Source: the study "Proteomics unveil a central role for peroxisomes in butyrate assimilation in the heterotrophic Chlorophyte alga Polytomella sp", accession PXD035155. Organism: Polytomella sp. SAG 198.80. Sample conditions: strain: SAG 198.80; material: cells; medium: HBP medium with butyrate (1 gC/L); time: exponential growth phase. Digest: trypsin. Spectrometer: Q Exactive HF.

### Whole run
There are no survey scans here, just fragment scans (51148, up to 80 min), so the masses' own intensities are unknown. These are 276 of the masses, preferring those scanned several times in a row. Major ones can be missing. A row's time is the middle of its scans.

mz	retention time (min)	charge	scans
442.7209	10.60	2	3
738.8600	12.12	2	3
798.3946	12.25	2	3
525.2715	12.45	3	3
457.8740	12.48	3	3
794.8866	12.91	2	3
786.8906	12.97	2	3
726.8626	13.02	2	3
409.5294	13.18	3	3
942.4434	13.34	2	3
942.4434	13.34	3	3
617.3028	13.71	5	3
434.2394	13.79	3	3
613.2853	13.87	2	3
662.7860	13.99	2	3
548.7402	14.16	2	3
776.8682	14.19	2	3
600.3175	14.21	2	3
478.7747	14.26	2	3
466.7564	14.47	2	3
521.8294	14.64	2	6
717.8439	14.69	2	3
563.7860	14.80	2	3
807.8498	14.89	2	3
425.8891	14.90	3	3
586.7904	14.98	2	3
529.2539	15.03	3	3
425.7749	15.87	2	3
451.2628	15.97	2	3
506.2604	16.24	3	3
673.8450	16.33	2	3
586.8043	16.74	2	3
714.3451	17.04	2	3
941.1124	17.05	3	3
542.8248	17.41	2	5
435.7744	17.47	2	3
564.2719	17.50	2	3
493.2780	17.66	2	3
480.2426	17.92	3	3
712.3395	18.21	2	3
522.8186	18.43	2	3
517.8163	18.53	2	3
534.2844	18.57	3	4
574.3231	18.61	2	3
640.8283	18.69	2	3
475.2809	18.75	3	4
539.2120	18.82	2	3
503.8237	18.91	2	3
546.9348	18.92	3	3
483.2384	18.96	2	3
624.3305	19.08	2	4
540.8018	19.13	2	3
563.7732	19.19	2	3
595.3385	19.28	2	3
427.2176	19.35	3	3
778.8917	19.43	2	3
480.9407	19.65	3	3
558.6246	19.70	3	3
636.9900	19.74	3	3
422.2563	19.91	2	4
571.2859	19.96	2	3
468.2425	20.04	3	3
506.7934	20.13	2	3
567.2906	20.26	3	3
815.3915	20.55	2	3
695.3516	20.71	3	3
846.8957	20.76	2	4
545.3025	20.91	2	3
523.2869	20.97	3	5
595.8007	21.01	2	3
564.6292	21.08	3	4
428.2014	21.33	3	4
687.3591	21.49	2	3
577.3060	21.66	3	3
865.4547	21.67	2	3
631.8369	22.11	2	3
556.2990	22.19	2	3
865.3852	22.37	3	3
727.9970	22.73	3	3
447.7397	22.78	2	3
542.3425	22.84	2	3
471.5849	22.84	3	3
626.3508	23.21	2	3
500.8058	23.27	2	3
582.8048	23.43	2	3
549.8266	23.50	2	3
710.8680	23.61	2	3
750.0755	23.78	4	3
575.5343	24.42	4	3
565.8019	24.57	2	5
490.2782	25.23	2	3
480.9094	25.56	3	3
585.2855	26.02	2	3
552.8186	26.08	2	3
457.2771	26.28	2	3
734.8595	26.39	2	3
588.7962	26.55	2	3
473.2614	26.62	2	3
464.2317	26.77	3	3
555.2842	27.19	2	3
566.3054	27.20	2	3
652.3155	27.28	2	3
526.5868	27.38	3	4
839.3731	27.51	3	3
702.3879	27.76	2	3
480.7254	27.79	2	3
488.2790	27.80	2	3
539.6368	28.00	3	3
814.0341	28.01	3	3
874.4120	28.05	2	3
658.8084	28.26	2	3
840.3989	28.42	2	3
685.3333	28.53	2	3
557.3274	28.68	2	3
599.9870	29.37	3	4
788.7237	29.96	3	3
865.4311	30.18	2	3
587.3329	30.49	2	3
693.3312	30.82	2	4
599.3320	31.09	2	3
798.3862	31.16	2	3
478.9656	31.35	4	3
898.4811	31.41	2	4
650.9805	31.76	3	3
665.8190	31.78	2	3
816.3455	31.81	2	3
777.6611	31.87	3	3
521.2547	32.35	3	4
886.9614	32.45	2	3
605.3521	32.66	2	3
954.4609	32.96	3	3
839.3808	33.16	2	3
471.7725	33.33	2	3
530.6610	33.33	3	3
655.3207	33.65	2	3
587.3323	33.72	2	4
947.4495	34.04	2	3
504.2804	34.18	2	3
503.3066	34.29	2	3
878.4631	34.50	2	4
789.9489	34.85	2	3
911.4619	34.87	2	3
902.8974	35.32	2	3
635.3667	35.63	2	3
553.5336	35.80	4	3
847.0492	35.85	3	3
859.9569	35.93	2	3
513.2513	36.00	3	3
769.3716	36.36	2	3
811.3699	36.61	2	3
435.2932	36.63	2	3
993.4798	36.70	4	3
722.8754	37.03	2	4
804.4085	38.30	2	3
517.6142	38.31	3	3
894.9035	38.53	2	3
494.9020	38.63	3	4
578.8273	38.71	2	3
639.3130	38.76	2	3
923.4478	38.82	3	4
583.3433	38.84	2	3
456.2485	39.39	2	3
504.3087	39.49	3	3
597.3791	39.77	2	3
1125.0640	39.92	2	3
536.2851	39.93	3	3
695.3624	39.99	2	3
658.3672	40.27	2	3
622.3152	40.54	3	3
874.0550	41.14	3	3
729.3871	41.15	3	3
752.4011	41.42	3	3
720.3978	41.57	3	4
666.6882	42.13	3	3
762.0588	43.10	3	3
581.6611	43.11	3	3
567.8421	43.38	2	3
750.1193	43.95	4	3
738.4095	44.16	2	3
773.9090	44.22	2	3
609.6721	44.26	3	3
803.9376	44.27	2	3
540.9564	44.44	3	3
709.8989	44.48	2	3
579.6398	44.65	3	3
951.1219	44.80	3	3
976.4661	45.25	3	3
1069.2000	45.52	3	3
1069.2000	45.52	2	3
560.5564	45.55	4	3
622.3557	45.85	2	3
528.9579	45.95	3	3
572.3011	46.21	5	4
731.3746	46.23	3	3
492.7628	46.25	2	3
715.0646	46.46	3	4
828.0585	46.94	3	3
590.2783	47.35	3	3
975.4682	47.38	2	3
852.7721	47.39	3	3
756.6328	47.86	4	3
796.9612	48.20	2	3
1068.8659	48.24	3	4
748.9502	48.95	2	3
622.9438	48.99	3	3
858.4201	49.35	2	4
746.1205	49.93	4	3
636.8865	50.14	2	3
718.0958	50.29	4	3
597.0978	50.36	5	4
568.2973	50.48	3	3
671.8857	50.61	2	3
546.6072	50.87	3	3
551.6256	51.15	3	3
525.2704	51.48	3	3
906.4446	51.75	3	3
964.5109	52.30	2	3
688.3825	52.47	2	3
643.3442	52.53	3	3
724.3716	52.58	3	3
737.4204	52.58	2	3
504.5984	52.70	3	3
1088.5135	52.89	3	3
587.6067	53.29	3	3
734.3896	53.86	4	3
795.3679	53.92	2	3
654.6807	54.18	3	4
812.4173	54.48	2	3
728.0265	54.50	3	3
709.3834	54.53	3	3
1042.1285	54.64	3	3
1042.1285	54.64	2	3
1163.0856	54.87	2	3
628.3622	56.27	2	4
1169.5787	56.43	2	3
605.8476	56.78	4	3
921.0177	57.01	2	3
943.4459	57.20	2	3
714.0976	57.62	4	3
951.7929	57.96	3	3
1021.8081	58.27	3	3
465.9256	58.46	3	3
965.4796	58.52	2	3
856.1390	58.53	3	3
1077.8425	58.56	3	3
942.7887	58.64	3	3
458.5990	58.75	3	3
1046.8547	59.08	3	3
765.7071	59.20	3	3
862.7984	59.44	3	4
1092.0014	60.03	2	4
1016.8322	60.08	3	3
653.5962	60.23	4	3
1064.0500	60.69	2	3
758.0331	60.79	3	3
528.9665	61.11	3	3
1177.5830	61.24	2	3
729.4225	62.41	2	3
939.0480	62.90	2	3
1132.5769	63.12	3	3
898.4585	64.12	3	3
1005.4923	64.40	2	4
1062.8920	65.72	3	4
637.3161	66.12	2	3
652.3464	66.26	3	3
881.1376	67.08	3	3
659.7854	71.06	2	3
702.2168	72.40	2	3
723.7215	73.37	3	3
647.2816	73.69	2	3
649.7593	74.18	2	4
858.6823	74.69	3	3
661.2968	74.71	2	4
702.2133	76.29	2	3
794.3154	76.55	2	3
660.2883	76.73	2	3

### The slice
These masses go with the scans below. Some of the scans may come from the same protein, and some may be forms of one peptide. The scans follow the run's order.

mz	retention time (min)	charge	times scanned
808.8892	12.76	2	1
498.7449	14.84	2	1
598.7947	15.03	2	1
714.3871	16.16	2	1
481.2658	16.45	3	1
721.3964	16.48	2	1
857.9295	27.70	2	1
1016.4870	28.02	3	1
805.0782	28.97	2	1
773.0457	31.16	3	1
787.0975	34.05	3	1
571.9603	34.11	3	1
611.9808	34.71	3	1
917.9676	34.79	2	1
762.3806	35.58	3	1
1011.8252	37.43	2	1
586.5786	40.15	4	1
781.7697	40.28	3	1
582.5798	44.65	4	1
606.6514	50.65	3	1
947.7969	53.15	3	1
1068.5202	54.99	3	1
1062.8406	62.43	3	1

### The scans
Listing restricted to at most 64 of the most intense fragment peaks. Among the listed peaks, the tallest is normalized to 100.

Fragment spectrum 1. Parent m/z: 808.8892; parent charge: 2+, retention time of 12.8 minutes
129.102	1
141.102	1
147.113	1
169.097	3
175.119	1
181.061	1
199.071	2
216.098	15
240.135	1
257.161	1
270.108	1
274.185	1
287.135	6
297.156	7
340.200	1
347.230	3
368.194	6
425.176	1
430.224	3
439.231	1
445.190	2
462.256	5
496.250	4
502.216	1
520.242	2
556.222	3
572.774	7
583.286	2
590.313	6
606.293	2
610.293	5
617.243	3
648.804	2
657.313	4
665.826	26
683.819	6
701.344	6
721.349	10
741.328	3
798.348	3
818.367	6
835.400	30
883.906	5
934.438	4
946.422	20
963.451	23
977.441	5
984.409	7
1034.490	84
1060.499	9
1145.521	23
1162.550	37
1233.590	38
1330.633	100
Ion assignments: 129.102 [y1-18], 141.102 [int(AP-28)], 147.113 [y1], 169.097 [int(AP)], 199.071 [b2-17], 216.098 [b2], 240.135 [int(APA)], 270.108 [b3-17], 287.135 [b3], 297.156 [int(QAP)], 347.230 [y3], 368.194 [int(QAPA)], 462.256 [y4], 496.250 [int(PAQAQ)], 572.774 [y10-18^2+], 583.286 [b6], 590.313 [y5], 610.293 [int(PAQAQN)], 657.313 [y12-17^2+], 665.826 [y12^2+], 701.344 [y13^2+], 721.349 [y6], 818.367 [y7-17], 835.400 [y7], 946.422 [y8-17], 963.451 [y8], 1034.490 [y9], 1145.521 [y10-17], 1162.550 [y10], 1233.590 [y11], 1330.633 [y12]
Peptide: SQAPAQAQNMQDSLK
Chance of being right: 0.99
From: Acetohydroxy-acid reductoisomerase (PPAR00522_LOCUS1196, A0A7S0UNF4, Polytomella parva)

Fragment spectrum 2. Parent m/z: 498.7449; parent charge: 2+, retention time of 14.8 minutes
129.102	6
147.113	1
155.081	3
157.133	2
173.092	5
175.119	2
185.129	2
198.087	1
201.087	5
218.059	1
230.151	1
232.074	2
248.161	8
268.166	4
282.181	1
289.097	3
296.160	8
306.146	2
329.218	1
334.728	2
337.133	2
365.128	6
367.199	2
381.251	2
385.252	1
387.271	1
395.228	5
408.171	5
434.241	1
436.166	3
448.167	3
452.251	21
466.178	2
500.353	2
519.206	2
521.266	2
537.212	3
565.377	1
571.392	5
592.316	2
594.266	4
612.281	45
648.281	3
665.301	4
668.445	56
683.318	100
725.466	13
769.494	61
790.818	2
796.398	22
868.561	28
Ion assignments: 129.102 [y1-18], 147.113 [y1], 157.133 [int(AI-28)], 173.092 [a2], 185.129 [int(AI)], 201.087 [b2], 218.059 [int(C(cam)G)], 230.151 [y2-18], 232.074 [int(AC(cam))], 248.161 [y2], 289.097 [int(AC(cam)G)], 296.160 [b3-18], 306.146 [int(GFT)], 365.128 [int(C(cam)GF)], 367.199 [b4-18], 395.228 [y3], 434.241 [y4-18], 436.166 [int(AC(cam)GF)], 452.251 [y4], 466.178 [int(C(cam)GFT)], 594.266 [y5-18], 612.281 [y5], 665.301 [y6-18], 683.318 [y6], 796.398 [y7]
Peptide: EAIAC(cam)GFTK
Chance of being right: 0.99
From: Acetohydroxy-acid reductoisomerase (PPAR00522_LOCUS1196, A0A7S0UNF4, Polytomella parva)
Likely also present: KVTPAIVIR, charge 2, m/z 498.83; its peaks: 175.119 [y1], 329.218 [b3], 387.271 [y3], 500.353 [y4], 571.392 [y5], 668.445 [y6], 769.494 [y7], 868.561 [y8]

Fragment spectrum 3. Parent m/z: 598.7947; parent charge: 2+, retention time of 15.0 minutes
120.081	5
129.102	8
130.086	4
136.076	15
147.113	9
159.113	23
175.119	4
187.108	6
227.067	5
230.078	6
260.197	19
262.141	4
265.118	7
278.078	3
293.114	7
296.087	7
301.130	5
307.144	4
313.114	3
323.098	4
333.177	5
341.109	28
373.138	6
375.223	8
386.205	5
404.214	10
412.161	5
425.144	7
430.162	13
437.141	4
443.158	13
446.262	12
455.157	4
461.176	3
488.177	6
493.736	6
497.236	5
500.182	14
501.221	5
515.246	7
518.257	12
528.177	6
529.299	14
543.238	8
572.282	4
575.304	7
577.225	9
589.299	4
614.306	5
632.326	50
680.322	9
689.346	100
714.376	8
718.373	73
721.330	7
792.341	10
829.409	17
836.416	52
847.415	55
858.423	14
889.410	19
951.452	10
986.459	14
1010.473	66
Ion assignments: 129.102 [y1-18], 130.086 [y1-17], 136.076 [imm Y], 147.113 [y1], 159.113 [a2], 187.108 [b2], 262.141 [y2], 333.177 [y3], 386.205 [y4-18], 404.214 [y4], 518.257 [y5], 718.373 [y7], 829.409 [y8-18], 847.415 [y8], 1010.473 [y9]
Peptide: SVYESLNAADK
Chance of being right: 0.99
From: Acetohydroxy-acid reductoisomerase (PPAR00522_LOCUS1196, A0A7S0UNF4, Polytomella parva)

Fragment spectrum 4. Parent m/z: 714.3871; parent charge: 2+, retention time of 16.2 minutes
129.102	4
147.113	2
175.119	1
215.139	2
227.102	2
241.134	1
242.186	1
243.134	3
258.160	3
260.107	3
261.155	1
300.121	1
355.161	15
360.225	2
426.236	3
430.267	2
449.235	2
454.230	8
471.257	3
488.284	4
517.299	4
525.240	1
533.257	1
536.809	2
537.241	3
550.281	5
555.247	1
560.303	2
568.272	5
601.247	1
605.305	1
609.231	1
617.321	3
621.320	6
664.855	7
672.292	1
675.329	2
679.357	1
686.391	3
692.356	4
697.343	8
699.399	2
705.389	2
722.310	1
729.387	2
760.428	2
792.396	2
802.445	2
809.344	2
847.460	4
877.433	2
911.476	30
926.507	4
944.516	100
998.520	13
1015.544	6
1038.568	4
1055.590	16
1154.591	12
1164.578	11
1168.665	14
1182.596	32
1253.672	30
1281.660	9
Ion assignments: 129.102 [y1-18], 147.113 [y1], 260.107 [b2], 300.121 [int(PDS)], 430.267 [y4], 517.299 [y5], 664.855 [y12^2+], 699.399 [b6], 705.389 [prec-18^2+], 729.387 [y7], 911.476 [b8], 998.520 [b9], 1038.568 [y10-17], 1055.590 [y10], 1164.578 [b11-18], 1168.665 [y11], 1182.596 [b11], 1253.672 [a12], 1281.660 [b12]
Peptide: VC(cam)IGLRPDSPSVK
Chance of being right: 0.99
From: Acetohydroxy-acid reductoisomerase (PPAR00522_LOCUS1196, A0A7S0UNF4, Polytomella parva)

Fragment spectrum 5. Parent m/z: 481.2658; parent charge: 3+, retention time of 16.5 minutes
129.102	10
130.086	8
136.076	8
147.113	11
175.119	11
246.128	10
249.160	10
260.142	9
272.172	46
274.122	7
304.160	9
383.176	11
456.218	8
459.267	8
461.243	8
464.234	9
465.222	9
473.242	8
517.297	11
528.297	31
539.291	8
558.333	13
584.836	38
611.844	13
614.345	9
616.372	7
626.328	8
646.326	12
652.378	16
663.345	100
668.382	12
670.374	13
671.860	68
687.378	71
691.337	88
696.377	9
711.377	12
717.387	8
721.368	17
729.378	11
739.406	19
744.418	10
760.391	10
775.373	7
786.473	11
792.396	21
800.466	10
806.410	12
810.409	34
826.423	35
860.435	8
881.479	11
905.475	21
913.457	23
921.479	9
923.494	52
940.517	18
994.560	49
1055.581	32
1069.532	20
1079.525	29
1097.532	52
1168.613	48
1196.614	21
Compared with scan 4, this peptide measures about 14.02 Da heavier. Shared peaks include that scan's y1, y5, y7 and y10. Moved by the same mass, divided by the ion's charge: scan 4's b2 to 274.122, b11 to 1196.614, y12^2+ to 671.860.
Ion assignments: 129.102 [y1-18], 130.086 [y1-17], 147.113 [y1], 246.128 [a2], 274.122 [b2], 456.218 [int(RPDS)], 517.297 [y5], 528.297 [y10^2+], 584.836 [y11^2+], 663.345 [y12-17^2+], 671.860 [y12^2+], 696.377 [b6-17], 729.378 [y7], 1055.581 [y10], 1168.613 [a11], 1196.614 [b11]
Peptide: VC(pam)IGLRPDSPSVK
Chance of being right: 0.90
From: Acetohydroxy-acid reductoisomerase (PPAR00522_LOCUS1196, A0A7S0UNF4, Polytomella parva)

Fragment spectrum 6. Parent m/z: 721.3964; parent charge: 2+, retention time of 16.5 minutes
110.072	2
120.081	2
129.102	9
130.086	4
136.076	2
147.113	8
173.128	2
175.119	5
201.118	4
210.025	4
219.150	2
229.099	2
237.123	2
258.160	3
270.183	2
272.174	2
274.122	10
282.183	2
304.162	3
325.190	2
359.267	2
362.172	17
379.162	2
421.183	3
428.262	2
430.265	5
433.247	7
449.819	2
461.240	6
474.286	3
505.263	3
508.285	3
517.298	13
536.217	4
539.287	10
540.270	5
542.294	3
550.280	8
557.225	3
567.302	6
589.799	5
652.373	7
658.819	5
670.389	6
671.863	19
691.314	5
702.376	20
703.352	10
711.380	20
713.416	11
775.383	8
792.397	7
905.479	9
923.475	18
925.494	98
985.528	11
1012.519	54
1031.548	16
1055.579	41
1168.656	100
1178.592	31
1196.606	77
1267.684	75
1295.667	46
Same neutral mass as scan 5, in a different charge state and at about the same time. Shared peaks include that scan's b2, b11, y1, y5, y10 and y12^2+.
Ion assignments: 129.102 [y1-18], 130.086 [y1-17], 147.113 [y1], 274.122 [b2], 430.265 [y4], 517.298 [y5], 589.799 [b11-18^2+], 671.863 [y12^2+], 711.380 [y7-18], 713.416 [b6], 925.494 [b8], 1012.519 [b9], 1055.579 [y10], 1168.656 [y11], 1178.592 [b11-18], 1196.606 [b11], 1267.684 [a12], 1295.667 [b12]
Peptide: VC(pam)IGLRPDSPSVK
Chance of being right: 0.90
From: Acetohydroxy-acid reductoisomerase (PPAR00522_LOCUS1196, A0A7S0UNF4, Polytomella parva)

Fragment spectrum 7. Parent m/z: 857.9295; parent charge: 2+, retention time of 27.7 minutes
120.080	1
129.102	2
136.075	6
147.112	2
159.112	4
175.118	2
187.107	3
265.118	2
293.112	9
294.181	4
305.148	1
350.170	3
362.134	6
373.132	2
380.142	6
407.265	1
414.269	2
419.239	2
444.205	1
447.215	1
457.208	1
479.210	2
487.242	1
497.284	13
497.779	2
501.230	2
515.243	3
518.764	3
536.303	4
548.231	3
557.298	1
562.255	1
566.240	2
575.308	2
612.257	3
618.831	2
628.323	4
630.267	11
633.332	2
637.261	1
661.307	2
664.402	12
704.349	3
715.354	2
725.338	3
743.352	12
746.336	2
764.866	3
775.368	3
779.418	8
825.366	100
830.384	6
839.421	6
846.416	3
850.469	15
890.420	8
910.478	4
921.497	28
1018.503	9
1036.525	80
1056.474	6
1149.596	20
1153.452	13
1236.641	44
Compared with scan 3, the neutral mass is about 518.27 Da heavier. Recurring here: that scan's b2 and y1. Moved by the same mass: that scan's y5 to 1036.525 (y9 here), y7 to 1236.641 (y11 here).
Ion assignments: 120.080 [imm F], 129.102 [y1-18], 136.075 [imm Y], 147.112 [y1], 159.112 [a2], 187.107 [b2], 265.118 [int(YE-28)], 293.112 [int(YE)], 294.181 [y2], 350.170 [b3], 362.134 [int(YES-18)], 373.132 [int(N(deam)AAD)], 380.142 [int(YES)], 407.265 [y3], 444.205 [int(ADKE)], 479.210 [b4], 518.764 [y9^2+], 536.303 [y4], 548.231 [b5-18], 566.240 [b5], 575.308 [y10^2+], 618.831 [y11^2+], 661.307 [b6-18], 664.402 [y5], 764.866 [y13^2+], 779.418 [y6], 850.469 [y7], 921.497 [y8], 1018.503 [y9-18], 1036.525 [y9], 1149.596 [y10], 1236.641 [y11]
Peptide: SVYESLN(deam)AADKEIFK
Chance of being right: 0.99
From: Acetohydroxy-acid reductoisomerase (PPAR00522_LOCUS1196, A0A7S0UNF4, Polytomella parva)

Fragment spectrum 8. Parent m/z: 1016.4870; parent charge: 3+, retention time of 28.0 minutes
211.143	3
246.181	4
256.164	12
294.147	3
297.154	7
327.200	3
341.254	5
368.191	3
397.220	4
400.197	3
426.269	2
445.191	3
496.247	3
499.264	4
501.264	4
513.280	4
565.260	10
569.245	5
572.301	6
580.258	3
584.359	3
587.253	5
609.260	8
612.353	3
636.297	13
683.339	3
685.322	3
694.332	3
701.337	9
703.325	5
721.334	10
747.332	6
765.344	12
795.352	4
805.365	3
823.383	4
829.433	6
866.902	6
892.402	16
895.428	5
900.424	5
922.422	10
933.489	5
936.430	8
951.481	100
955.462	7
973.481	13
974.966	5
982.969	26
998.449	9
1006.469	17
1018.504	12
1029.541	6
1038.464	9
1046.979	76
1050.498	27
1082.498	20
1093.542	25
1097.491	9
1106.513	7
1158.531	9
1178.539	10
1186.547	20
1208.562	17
Ion assignments: 246.181 [y2], 256.164 [b3], 297.154 [int(QAP)], 327.200 [int(GVIG)], 368.191 [int(QAPA)], 426.269 [b5], 496.247 [int(PAQAQ)], 501.264 [y5-64], 565.260 [y5], 572.301 [y6-64], 612.353 [b6], 636.297 [y6], 747.332 [y7-18], 765.344 [y7], 829.433 [y8-64], 998.449 [y18^2+], 1038.464 [y19-17^2+], 1046.979 [y19^2+], 1050.498 [y20-64^2+], 1082.498 [y20^2+], 1093.542 [y10], 1208.562 [y11]
Peptide: VGVIGWGSQAPAQAQNM(ox)QDSLKEAGM(ox)DVK
Chance of being right: 0.90
From: Acetohydroxy-acid reductoisomerase (PPAR00522_LOCUS1196, A0A7S0UNF4, Polytomella parva)

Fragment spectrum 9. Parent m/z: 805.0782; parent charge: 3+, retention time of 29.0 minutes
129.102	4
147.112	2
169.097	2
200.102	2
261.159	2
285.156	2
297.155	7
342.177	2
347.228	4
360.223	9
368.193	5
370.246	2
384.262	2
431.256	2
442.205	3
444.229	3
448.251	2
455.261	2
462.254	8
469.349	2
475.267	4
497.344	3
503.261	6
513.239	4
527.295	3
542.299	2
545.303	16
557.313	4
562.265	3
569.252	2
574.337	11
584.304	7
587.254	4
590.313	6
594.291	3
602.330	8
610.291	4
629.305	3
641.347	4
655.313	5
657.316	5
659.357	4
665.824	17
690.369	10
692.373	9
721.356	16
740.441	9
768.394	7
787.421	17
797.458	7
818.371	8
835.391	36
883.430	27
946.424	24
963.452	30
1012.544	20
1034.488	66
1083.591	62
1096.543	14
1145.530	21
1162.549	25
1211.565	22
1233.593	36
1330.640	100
Against scan 1, the neutral mass is about 796.45 Da heavier. The peaks in common include scan 1's y6, y7, y8, y9, y10, y11, y12 and y12^2+. Moved by the same mass: that scan's b2 to 1012.544 (b10 here), b3 to 1083.591 (b11 here).
Ion assignments: 129.102 [y1-18], 147.112 [y1], 169.097 [int(AP)], 200.102 [int(QA)], 297.155 [int(QAP)], 347.228 [y3], 368.193 [int(QAPA)], 384.262 [b4], 442.205 [int(QAQN)], 462.254 [y4], 469.349 [a5], 497.344 [b5], 542.299 [b11^2+], 590.313 [y5], 610.291 [int(PAQAQN)], 657.316 [y12-17^2+], 665.824 [y12^2+], 690.369 [b14^2+], 721.356 [y6], 740.441 [b7], 797.458 [b8], 818.371 [y7-17], 835.391 [y7], 946.424 [y8-17], 963.452 [y8], 1012.544 [b10], 1034.488 [y9], 1083.591 [b11], 1145.530 [y10-17], 1162.549 [y10], 1233.593 [y11], 1330.640 [y12]
Peptide: KVGVIGWGSQAPAQAQNMQDSLK
Chance of being right: 0.99
From: Acetohydroxy-acid reductoisomerase (PPAR00522_LOCUS1196, A0A7S0UNF4, Polytomella parva)

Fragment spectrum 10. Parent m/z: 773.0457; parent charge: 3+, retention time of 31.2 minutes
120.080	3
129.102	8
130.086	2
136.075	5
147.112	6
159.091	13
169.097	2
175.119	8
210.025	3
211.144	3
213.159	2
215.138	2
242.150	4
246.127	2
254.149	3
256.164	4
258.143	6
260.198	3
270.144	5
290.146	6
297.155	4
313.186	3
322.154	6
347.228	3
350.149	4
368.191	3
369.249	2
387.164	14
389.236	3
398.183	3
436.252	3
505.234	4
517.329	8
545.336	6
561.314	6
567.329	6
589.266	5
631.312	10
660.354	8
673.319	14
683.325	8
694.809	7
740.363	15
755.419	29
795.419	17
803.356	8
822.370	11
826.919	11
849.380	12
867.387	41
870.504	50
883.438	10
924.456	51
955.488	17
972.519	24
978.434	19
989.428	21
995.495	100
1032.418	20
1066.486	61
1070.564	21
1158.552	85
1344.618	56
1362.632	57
Ion assignments: 129.102 [a2], 130.086 [y1-17], 147.112 [y1], 159.091 [imm W], 256.164 [b3], 260.198 [y2], 297.155 [int(QAP)], 347.228 [y3], 368.191 [int(QAPA)], 369.249 [b4], 589.266 [y10-17^2+], 849.380 [y7-18], 867.387 [y7], 955.488 [b10], 1066.486 [y9], 1344.618 [y12-18], 1362.632 [y12]
Peptide: VGVIGWGSQAPAQAQNM(diox)QDSLK
Chance of being right: 0.40
Other candidates: something else, 0.60
From: Acetohydroxy-acid reductoisomerase (PPAR00522_LOCUS1196, A0A7S0UNF4, Polytomella parva), if the peptide is right

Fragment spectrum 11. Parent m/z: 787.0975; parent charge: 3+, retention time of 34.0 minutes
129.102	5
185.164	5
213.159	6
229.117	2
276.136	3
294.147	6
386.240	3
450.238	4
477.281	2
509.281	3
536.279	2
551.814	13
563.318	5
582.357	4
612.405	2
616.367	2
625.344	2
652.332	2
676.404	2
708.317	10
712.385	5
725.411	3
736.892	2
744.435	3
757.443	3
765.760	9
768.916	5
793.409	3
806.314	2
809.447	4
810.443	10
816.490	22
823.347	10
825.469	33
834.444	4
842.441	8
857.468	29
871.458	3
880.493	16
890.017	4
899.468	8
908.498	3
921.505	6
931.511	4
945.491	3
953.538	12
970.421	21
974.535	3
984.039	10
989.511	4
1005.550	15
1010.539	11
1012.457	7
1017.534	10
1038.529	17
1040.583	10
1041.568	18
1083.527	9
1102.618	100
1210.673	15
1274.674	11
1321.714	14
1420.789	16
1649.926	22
Ion assignments: 129.102 [y1-18], 185.164 [a2], 213.159 [b2], 276.136 [y2-18], 294.147 [y2], 386.240 [y4-64], 450.238 [y4], 477.281 [y9-64^2+], 509.281 [y9^2+], 563.318 [y5], 582.357 [b6-64], 612.405 [y6-64], 676.404 [y6], 725.411 [b7-18], 765.760 [prec-64^3+], 768.916 [b16^2+], 816.490 [y8-64], 825.469 [y17-64^2+], 842.441 [b17^2+], 857.468 [y17^2+], 871.458 [b9], 880.493 [y8], 921.505 [y18^2+], 984.039 [b20^2+], 1040.583 [y10-64], 1274.674 [y12], 1649.926 [y17-64]
Peptide: VLASM(ox)KPGATLGLSHGFLLGVM(ox)K
Chance of being right: 0.99
From: Acetohydroxy-acid reductoisomerase (PPAR00522_LOCUS1196, A0A7S0UNF4, Polytomella parva)

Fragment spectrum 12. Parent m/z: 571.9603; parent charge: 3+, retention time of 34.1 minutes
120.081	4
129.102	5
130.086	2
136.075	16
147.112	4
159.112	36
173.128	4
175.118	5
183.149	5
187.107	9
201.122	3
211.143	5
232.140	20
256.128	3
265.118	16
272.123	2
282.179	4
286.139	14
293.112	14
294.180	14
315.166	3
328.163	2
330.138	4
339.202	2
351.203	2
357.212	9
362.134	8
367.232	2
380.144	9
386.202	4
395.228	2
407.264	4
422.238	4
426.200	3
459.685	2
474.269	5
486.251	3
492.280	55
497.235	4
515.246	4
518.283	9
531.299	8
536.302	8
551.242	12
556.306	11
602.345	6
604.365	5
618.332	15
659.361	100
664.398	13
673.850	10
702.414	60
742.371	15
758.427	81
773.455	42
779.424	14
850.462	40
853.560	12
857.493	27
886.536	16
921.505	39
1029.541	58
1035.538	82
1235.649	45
Relative to scan 7, the neutral mass is about 0.99 Da lighter. The peaks in common include that scan's y1, y2, y3, y4, y5, y6, y7 and y8. Shifted by that mass, divided by the ion's charge: scan 7's y9 to 1035.538, y11 to 1235.649, y11^2+ to 618.332.
Ion assignments: 120.081 [imm F], 129.102 [y1-18], 130.086 [y1-17], 136.075 [imm Y], 147.112 [y1], 159.112 [a2], 187.107 [b2], 294.180 [y2], 315.166 [int(SLN)], 362.134 [int(YES-18)], 380.144 [int(YES)], 386.202 [int(SLNA)], 407.264 [y3], 486.251 [int(DKEI)], 536.302 [y4], 618.332 [y11^2+], 664.398 [y5], 673.850 [y12-18^2+], 779.424 [y6], 850.462 [y7], 921.505 [y8], 1035.538 [y9], 1235.649 [y11]
Peptide: SVYESLNAADKEIFK
Chance of being right: 0.99
From: Acetohydroxy-acid reductoisomerase (PPAR00522_LOCUS1196, A0A7S0UNF4, Polytomella parva)

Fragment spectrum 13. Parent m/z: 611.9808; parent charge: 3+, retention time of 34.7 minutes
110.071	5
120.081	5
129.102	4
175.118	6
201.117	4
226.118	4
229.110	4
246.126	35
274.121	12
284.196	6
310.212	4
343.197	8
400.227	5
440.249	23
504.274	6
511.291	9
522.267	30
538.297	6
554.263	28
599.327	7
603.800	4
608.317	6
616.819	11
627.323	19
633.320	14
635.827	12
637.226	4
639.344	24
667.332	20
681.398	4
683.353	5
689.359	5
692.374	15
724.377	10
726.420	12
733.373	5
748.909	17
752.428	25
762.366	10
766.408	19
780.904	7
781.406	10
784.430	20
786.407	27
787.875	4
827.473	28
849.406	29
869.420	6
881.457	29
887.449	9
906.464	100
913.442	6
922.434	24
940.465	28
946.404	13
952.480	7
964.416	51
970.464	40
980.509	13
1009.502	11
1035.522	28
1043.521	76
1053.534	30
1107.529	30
Ion assignments: 110.071 [imm H], 175.118 [y1], 246.126 [a2], 274.121 [b2], 284.196 [int(LLG)], 522.267 [y9-64^2+], 538.297 [y4], 554.263 [y9^2+], 603.800 [y10^2+], 692.374 [y13-64^2+], 724.377 [y13^2+], 766.408 [y6], 906.464 [y8-64], 913.442 [y7], 970.464 [y8], 1043.521 [y9-64], 1107.529 [y9]
Peptide: C(cam)ILLGAVHGM(ox)VESLYR
Chance of being right: 0.99
From: Acetohydroxy-acid reductoisomerase (PPAR00522_LOCUS1196, A0A7S0UNF4, Polytomella parva)

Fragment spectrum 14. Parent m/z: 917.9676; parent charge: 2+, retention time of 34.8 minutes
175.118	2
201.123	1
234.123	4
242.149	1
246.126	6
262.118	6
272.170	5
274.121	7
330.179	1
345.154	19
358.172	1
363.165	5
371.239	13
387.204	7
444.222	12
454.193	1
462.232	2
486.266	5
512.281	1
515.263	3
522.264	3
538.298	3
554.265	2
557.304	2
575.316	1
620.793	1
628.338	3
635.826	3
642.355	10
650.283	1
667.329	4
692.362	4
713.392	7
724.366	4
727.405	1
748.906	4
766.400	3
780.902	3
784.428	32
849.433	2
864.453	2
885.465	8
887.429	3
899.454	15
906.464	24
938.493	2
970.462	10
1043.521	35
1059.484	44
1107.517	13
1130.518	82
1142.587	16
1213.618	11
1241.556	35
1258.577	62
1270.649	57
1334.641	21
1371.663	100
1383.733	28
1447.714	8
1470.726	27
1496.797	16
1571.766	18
Ion assignments: 175.118 [y1], 246.126 [a2], 274.121 [b2], 387.204 [b3], 522.264 [y9-64^2+], 538.298 [y4], 554.265 [y9^2+], 557.304 [b5], 628.338 [b6], 667.329 [y5], 692.362 [y13-64^2+], 724.366 [y13^2+], 727.405 [b7], 748.906 [y14-64^2+], 766.400 [y6], 780.902 [y14^2+], 864.453 [b8], 885.465 [prec-64^2+], 906.464 [y8-64], 970.462 [y8], 1043.521 [y9-64], 1107.517 [y9], 1142.587 [y10-64], 1213.618 [y11-64], 1270.649 [y12-64], 1334.641 [y12], 1383.733 [y13-64], 1447.714 [y13]
Peptide: C(cam)ILLGAVHGM(ox)VESLYR selected as M+1
Chance of being right: 0.90
From: Acetohydroxy-acid reductoisomerase (PPAR00522_LOCUS1196, A0A7S0UNF4, Polytomella parva)

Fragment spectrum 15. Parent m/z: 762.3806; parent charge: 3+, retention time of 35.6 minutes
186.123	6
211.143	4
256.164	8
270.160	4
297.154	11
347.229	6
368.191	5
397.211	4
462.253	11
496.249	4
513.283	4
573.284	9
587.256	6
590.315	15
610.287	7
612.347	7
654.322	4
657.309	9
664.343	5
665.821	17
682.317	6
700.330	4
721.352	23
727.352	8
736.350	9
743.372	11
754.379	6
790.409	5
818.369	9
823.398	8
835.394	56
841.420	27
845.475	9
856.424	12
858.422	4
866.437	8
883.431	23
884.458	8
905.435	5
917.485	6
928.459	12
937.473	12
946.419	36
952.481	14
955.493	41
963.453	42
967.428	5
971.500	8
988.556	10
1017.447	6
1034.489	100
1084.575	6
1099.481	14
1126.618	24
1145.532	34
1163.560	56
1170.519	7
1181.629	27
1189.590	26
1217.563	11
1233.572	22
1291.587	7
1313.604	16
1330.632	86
Against scan 9, the neutral mass is about 128.09 Da lighter. Shared peaks include that scan's y4, y5, y6, y7, y8, y9, y12 and y12^2+. Moved by the same mass: scan 9's b4 to 256.164 (b3 here), b7 to 612.347 (b6 here), b10 to 884.458 (b9 here), b11 to 955.493 (b10 here).
Ion assignments: 256.164 [b3], 297.154 [int(QAP)], 347.229 [y3], 368.191 [int(QAPA)], 462.253 [y4], 496.249 [int(PAQAQ)], 573.284 [y5-17], 590.315 [y5], 610.287 [int(PAQAQN)], 612.347 [b6], 657.309 [y12-17^2+], 665.821 [y12^2+], 721.352 [y6], 818.369 [y7-17], 835.394 [y7], 884.458 [b9], 946.419 [y8-17], 955.493 [b10], 963.453 [y8], 1034.489 [y9], 1313.604 [y12-17], 1330.632 [y12]
Peptide: VGVIGWGSQAPAQAQNMQDSLK
Chance of being right: 0.99
From: Acetohydroxy-acid reductoisomerase (PPAR00522_LOCUS1196, A0A7S0UNF4, Polytomella parva)

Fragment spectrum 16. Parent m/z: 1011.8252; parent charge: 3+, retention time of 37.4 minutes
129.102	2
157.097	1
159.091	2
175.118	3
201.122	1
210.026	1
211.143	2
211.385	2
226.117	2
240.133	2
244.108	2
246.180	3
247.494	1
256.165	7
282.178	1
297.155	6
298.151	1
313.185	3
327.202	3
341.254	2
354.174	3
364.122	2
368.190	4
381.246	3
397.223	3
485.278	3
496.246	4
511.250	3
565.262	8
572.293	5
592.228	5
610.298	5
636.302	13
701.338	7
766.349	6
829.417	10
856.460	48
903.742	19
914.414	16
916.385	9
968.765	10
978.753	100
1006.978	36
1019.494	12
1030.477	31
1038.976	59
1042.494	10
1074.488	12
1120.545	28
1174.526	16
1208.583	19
Ion assignments: 129.102 [a2], 157.097 [b2], 159.091 [imm W], 240.133 [int(APA)], 246.180 [y2], 256.165 [b3], 297.155 [int(QAP)], 327.202 [int(GVIG)], 368.190 [int(QAPA)], 496.246 [int(PAQAQ)], 565.262 [y5], 636.302 [y6], 701.338 [y7-64], 1006.978 [y19-64^2+], 1030.477 [y19-17^2+], 1038.976 [y19^2+], 1074.488 [y20^2+], 1208.583 [y11]
Peptide: VGVIGWGSQAPAQAQNMQDSLKEAGM(ox)DVK selected as M+2
Chance of being right: 0.85
Other candidates: something else, 0.15
From: Acetohydroxy-acid reductoisomerase (PPAR00522_LOCUS1196, A0A7S0UNF4, Polytomella parva)

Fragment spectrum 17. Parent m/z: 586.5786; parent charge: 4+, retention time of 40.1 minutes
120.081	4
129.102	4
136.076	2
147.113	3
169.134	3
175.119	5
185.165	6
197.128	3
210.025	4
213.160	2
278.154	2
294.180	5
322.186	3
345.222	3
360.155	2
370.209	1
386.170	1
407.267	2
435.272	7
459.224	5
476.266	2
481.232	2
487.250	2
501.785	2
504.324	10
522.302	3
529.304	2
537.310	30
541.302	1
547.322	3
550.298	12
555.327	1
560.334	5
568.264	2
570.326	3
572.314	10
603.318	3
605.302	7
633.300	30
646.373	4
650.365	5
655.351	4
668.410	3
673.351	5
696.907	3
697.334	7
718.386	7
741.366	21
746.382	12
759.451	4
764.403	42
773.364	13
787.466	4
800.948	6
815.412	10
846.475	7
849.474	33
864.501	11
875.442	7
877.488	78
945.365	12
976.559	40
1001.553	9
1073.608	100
Compared with scan 11, the neutral mass is about 15.99 Da lighter. The peaks in common include that scan's b2. Shifted by that mass, divided by the ion's charge: scan 11's y2 to 278.154, y5 to 547.322, y8 to 864.501, y17^2+ to 849.474.
Ion assignments: 120.081 [imm F], 129.102 [y1-18], 147.113 [y1], 185.165 [a2], 213.160 [b2], 278.154 [y2], 547.322 [y5], 800.948 [y16^2+], 849.474 [y17^2+], 864.501 [y8], 1001.553 [y9]
Peptide: VLASM(ox)KPGATLGLSHGFLLGVMK
Chance of being right: 0.90
From: Acetohydroxy-acid reductoisomerase (PPAR00522_LOCUS1196, A0A7S0UNF4, Polytomella parva)

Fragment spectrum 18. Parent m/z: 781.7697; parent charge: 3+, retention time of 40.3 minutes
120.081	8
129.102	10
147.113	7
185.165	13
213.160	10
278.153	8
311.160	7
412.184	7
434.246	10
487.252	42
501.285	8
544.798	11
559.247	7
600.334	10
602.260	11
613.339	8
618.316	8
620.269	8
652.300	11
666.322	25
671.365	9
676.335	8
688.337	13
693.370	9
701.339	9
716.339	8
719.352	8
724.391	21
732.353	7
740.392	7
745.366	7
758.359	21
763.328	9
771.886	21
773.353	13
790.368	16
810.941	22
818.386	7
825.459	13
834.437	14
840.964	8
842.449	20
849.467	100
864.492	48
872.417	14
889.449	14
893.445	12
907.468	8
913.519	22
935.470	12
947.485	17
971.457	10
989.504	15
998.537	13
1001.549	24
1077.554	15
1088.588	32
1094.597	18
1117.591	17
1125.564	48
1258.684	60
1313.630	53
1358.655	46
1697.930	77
Same neutral mass as scan 17, in a different charge state and at about the same time. Shared peaks include that scan's b2, y1, y2, y8, y9 and y17^2+.
Ion assignments: 120.081 [imm F], 129.102 [y1-18], 147.113 [y1], 185.165 [a2], 213.160 [b2], 278.153 [y2], 434.246 [y4], 501.285 [y9^2+], 544.798 [y10^2+], 740.392 [b15^2+], 840.964 [y17-17^2+], 842.449 [b17^2+], 849.467 [y17^2+], 864.492 [y8], 913.519 [y18^2+], 1001.549 [y9], 1088.588 [y10], 1258.684 [y12], 1697.930 [y17]
Peptide: VLASM(ox)KPGATLGLSHGFLLGVMK
Chance of being right: 0.99
From: Acetohydroxy-acid reductoisomerase (PPAR00522_LOCUS1196, A0A7S0UNF4, Polytomella parva)

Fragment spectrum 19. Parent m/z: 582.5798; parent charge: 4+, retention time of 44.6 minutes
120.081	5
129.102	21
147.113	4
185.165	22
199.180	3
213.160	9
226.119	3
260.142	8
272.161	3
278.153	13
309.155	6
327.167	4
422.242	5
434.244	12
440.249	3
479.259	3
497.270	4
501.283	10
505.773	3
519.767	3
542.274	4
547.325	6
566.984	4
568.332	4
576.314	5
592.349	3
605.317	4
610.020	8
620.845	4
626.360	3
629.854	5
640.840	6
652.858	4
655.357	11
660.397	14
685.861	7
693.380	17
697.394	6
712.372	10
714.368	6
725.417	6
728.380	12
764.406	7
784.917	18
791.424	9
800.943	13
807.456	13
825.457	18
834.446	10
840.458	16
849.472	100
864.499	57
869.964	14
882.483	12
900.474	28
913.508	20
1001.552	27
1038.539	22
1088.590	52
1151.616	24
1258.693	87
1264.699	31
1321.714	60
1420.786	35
Relative to scan 17, this peptide measures about 16.00 Da lighter. Recurring here: scan 17's b2, y1, y2, y5, y8, y9, y16^2+ and y17^2+.
Ion assignments: 120.081 [imm F], 129.102 [y1-18], 147.113 [y1], 185.165 [a2], 213.160 [b2], 226.119 [int(PGA)], 260.142 [y2-18], 272.161 [int(LAS)], 278.153 [y2], 327.167 [int(PGAT)], 434.244 [y4], 440.249 [int(PGATL)], 497.270 [int(PGATLG)], 501.283 [y9^2+], 547.325 [y5], 620.845 [y12-18^2+], 629.854 [y12^2+], 655.357 [b14-17^2+], 800.943 [y16^2+], 834.446 [b17^2+], 849.472 [y17^2+], 864.499 [y8], 882.483 [b18-17^2+], 1001.552 [y9], 1088.590 [y10], 1258.693 [y12]
Peptide: VLASMKPGATLGLSHGFLLGVMK
Chance of being right: 0.99
From: Acetohydroxy-acid reductoisomerase (PPAR00522_LOCUS1196, A0A7S0UNF4, Polytomella parva)

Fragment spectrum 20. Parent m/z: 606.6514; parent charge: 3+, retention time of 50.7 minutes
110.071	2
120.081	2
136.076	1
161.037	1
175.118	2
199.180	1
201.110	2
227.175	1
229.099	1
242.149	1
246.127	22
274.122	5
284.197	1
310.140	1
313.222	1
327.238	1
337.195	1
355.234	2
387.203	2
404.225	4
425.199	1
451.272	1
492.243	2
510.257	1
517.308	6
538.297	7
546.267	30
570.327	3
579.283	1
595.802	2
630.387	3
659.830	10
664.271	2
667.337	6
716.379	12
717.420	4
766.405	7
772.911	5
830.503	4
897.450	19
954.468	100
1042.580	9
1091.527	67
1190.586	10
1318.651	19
Relative to scan 13, the neutral mass is about 15.99 Da lighter. The peaks in common include scan 13's b2, y1, y4 and y6. Moved by the same mass, divided by the ion's charge: that scan's y7 to 897.450, y8 to 954.468, y9 to 1091.527, y9^2+ to 546.267, y10^2+ to 595.802.
Ion assignments: 110.071 [imm H], 136.076 [imm Y], 175.118 [y1], 199.180 [int(IL-28)], 227.175 [int(IL)], 242.149 [int(LGA)], 246.127 [a2], 274.122 [b2], 284.197 [int(LLG)], 355.234 [int(LLGA)], 387.203 [b3], 538.297 [y4], 546.267 [y9^2+], 595.802 [y10^2+], 659.830 [y12^2+], 667.337 [y5], 716.379 [y13^2+], 766.405 [y6], 772.911 [y14^2+], 897.450 [y7], 954.468 [y8], 1091.527 [y9], 1190.586 [y10], 1318.651 [y12]
Peptide: C(cam)ILLGAVHGMVESLYR
Chance of being right: 0.99
From: Acetohydroxy-acid reductoisomerase (PPAR00522_LOCUS1196, A0A7S0UNF4, Polytomella parva)

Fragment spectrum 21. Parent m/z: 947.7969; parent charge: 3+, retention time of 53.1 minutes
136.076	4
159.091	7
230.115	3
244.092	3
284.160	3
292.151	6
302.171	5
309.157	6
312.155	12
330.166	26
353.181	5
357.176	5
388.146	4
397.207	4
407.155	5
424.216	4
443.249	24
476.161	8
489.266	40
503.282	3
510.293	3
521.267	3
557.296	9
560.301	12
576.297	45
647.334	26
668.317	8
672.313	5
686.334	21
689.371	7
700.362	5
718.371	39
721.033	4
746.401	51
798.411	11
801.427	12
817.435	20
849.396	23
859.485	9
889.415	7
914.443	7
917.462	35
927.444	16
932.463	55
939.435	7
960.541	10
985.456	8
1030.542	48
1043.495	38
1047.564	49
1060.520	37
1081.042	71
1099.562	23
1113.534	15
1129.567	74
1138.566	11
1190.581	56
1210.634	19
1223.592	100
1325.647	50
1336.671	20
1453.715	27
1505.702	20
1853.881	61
Ion assignments: 136.076 [imm Y], 159.091 [imm W], 230.115 [b3], 244.092 [int(QD)], 357.176 [int(NEI)], 388.146 [int(SGNE)], 397.207 [int(PALD)], 407.155 [int(YQD)], 476.161 [int(C(cam)WE)], 503.282 [y4], 510.293 [int(PALDI)], 521.267 [b5], 560.301 [y5], 647.334 [y6], 700.362 [y7-18], 718.371 [y7], 817.435 [y8], 914.443 [y9-18], 917.462 [b9], 932.463 [y9], 1030.542 [b10], 1043.495 [y10-17], 1060.520 [y10], 1190.581 [b11], 1223.592 [y11], 1336.671 [y12], 1505.702 [b13]
Peptide: SAAYKPALDIC(cam)WEIYQDVASGNEIK
Chance of being right: 0.99
From: Acetohydroxy-acid reductoisomerase (PPAR00522_LOCUS1196, A0A7S0UNF4, Polytomella parva)

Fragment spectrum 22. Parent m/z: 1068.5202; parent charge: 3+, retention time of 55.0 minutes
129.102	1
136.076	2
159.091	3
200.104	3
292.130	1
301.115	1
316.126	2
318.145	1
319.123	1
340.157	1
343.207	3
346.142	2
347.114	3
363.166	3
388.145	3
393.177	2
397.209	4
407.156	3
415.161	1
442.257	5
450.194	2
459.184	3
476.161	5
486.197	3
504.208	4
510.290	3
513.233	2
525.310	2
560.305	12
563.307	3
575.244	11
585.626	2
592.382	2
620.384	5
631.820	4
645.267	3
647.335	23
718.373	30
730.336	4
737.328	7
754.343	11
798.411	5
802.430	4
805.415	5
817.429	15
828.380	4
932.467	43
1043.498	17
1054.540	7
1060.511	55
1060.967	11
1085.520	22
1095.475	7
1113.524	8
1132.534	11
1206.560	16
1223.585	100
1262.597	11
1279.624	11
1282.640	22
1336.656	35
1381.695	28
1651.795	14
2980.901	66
Compared with scan 21, the neutral mass is about 362.17 Da heavier. Shared peaks include scan 21's y5, y6, y7, y8, y9, y10, y11 and y12. Moved by the same mass: that scan's b9 to 1279.624 (b12 here).
Ion assignments: 129.102 [y1-18], 136.076 [imm Y], 159.091 [imm W], 200.104 [b2], 292.130 [int(YQ)], 301.115 [int(GNE)], 316.126 [int(WE)], 346.142 [b3-17], 363.166 [b3], 388.145 [int(SGNE)], 393.177 [int(AYSA)], 397.209 [int(PALD)], 407.156 [int(YQD)], 450.194 [b4], 476.161 [int(C(cam)WE)], 504.208 [b5-17], 510.290 [int(PALDI)], 560.305 [y5], 575.244 [b6-17], 647.335 [y6], 718.373 [y7], 737.328 [b7-18], 817.429 [y8], 932.467 [y9], 1043.498 [y10-17], 1060.511 [y10], 1206.560 [y11-17], 1223.585 [y11], 1262.597 [b12-17], 1279.624 [b12], 1336.656 [y12], 1651.795 [y14]
Peptide: QAYSAAYKPALDIC(cam)WEIYQDVASGNEIK
Chance of being right: 0.90
From: Acetohydroxy-acid reductoisomerase (PPAR00522_LOCUS1196, A0A7S0UNF4, Polytomella parva)

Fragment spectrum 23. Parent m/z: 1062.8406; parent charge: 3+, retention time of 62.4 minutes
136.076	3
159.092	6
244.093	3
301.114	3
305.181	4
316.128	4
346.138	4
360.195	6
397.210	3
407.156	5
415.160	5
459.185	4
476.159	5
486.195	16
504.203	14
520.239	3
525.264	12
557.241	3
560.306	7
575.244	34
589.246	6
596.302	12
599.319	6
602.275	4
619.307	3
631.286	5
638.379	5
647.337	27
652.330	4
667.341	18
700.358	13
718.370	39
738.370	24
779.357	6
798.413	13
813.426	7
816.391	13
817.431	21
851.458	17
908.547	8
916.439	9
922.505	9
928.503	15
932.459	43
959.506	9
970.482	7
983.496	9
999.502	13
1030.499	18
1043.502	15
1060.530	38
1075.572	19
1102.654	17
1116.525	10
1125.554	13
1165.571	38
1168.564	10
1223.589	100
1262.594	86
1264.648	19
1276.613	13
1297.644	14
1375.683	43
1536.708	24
Against scan 22, this peptide measures about 17.04 Da lighter. Recurring here: scan 22's y5, y6, y7, y8, y9, y10 and y11. Moved by the same mass: scan 22's b12 to 1262.594.
Ion assignments: 136.076 [imm Y], 159.092 [imm W], 244.093 [int(QD)], 301.114 [int(GNE)], 316.128 [int(WE)], 346.138 [b3], 407.156 [int(YQD)], 415.160 [b4-18], 476.159 [int(C(cam)WE)], 486.195 [b5-18], 504.203 [b5], 520.239 [int(IYQD)], 557.241 [b6-18], 560.306 [y5], 575.244 [b6], 589.246 [int(IC(cam)WE)], 647.337 [y6], 700.358 [y7-18], 718.370 [y7], 817.431 [y8], 932.459 [y9], 1043.502 [y10-17], 1060.530 [y10], 1223.589 [y11], 1262.594 [b12], 1297.644 [y22-18^2+], 1375.683 [b13]
Peptide: (pyro)-QAYSAAYKPALDIC(cam)WEIYQDVASGNEIK
Chance of being right: 0.90
From: Acetohydroxy-acid reductoisomerase (PPAR00522_LOCUS1196, A0A7S0UNF4, Polytomella parva)

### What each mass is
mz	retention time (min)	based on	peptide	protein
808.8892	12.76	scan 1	SQAPAQAQNMQDSLK	Acetohydroxy-acid reductoisomerase (A0A7S0UNF4)
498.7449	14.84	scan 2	EAIAC(cam)GFTK	Acetohydroxy-acid reductoisomerase (A0A7S0UNF4)
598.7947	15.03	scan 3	SVYESLNAADK	Acetohydroxy-acid reductoisomerase (A0A7S0UNF4)
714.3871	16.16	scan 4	VC(cam)IGLRPDSPSVK	Acetohydroxy-acid reductoisomerase (A0A7S0UNF4)
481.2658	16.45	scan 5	VC(pam)IGLRPDSPSVK	Acetohydroxy-acid reductoisomerase (A0A7S0UNF4)
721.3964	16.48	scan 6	VC(pam)IGLRPDSPSVK	Acetohydroxy-acid reductoisomerase (A0A7S0UNF4)
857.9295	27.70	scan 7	SVYESLN(deam)AADKEIFK	Acetohydroxy-acid reductoisomerase (A0A7S0UNF4)
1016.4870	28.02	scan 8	VGVIGWGSQAPAQAQNM(ox)QDSLKEAGM(ox)DVK	Acetohydroxy-acid reductoisomerase (A0A7S0UNF4)
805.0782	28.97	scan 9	KVGVIGWGSQAPAQAQNMQDSLK	Acetohydroxy-acid reductoisomerase (A0A7S0UNF4)
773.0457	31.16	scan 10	VGVIGWGSQAPAQAQNM(diox)QDSLK (only a guess)	Acetohydroxy-acid reductoisomerase (A0A7S0UNF4), if the peptide is right
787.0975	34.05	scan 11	VLASM(ox)KPGATLGLSHGFLLGVM(ox)K	Acetohydroxy-acid reductoisomerase (A0A7S0UNF4)
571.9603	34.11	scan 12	SVYESLNAADKEIFK	Acetohydroxy-acid reductoisomerase (A0A7S0UNF4)
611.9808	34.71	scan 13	C(cam)ILLGAVHGM(ox)VESLYR	Acetohydroxy-acid reductoisomerase (A0A7S0UNF4)
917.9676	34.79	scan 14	C(cam)ILLGAVHGM(ox)VESLYR selected as M+1	Acetohydroxy-acid reductoisomerase (A0A7S0UNF4)
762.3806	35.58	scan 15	VGVIGWGSQAPAQAQNMQDSLK	Acetohydroxy-acid reductoisomerase (A0A7S0UNF4)
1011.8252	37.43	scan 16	VGVIGWGSQAPAQAQNMQDSLKEAGM(ox)DVK selected as M+2	Acetohydroxy-acid reductoisomerase (A0A7S0UNF4)
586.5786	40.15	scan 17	VLASM(ox)KPGATLGLSHGFLLGVMK	Acetohydroxy-acid reductoisomerase (A0A7S0UNF4)
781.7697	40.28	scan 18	VLASM(ox)KPGATLGLSHGFLLGVMK	Acetohydroxy-acid reductoisomerase (A0A7S0UNF4)
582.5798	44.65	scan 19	VLASMKPGATLGLSHGFLLGVMK	Acetohydroxy-acid reductoisomerase (A0A7S0UNF4)
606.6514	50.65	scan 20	C(cam)ILLGAVHGMVESLYR	Acetohydroxy-acid reductoisomerase (A0A7S0UNF4)
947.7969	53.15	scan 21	SAAYKPALDIC(cam)WEIYQDVASGNEIK	Acetohydroxy-acid reductoisomerase (A0A7S0UNF4)
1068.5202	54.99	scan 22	QAYSAAYKPALDIC(cam)WEIYQDVASGNEIK	Acetohydroxy-acid reductoisomerase (A0A7S0UNF4)
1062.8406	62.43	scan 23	(pyro)-QAYSAAYKPALDIC(cam)WEIYQDVASGNEIK	Acetohydroxy-acid reductoisomerase (A0A7S0UNF4)

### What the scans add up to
- Scans 1, 2, 3, 4, 5, 6, 7, 8, 9, 11, 12, 13, 14, 15, 16, 17, 18, 19, 20, 21, 22 and 23: 12 peptides of Acetohydroxy-acid reductoisomerase (PPAR00522_LOCUS1196, A0A7S0UNF4, Polytomella parva). These scans cover residues 90-141, 175-197, 284-299 and 334-376 of its 560 residues. Scan 10 may belong here too.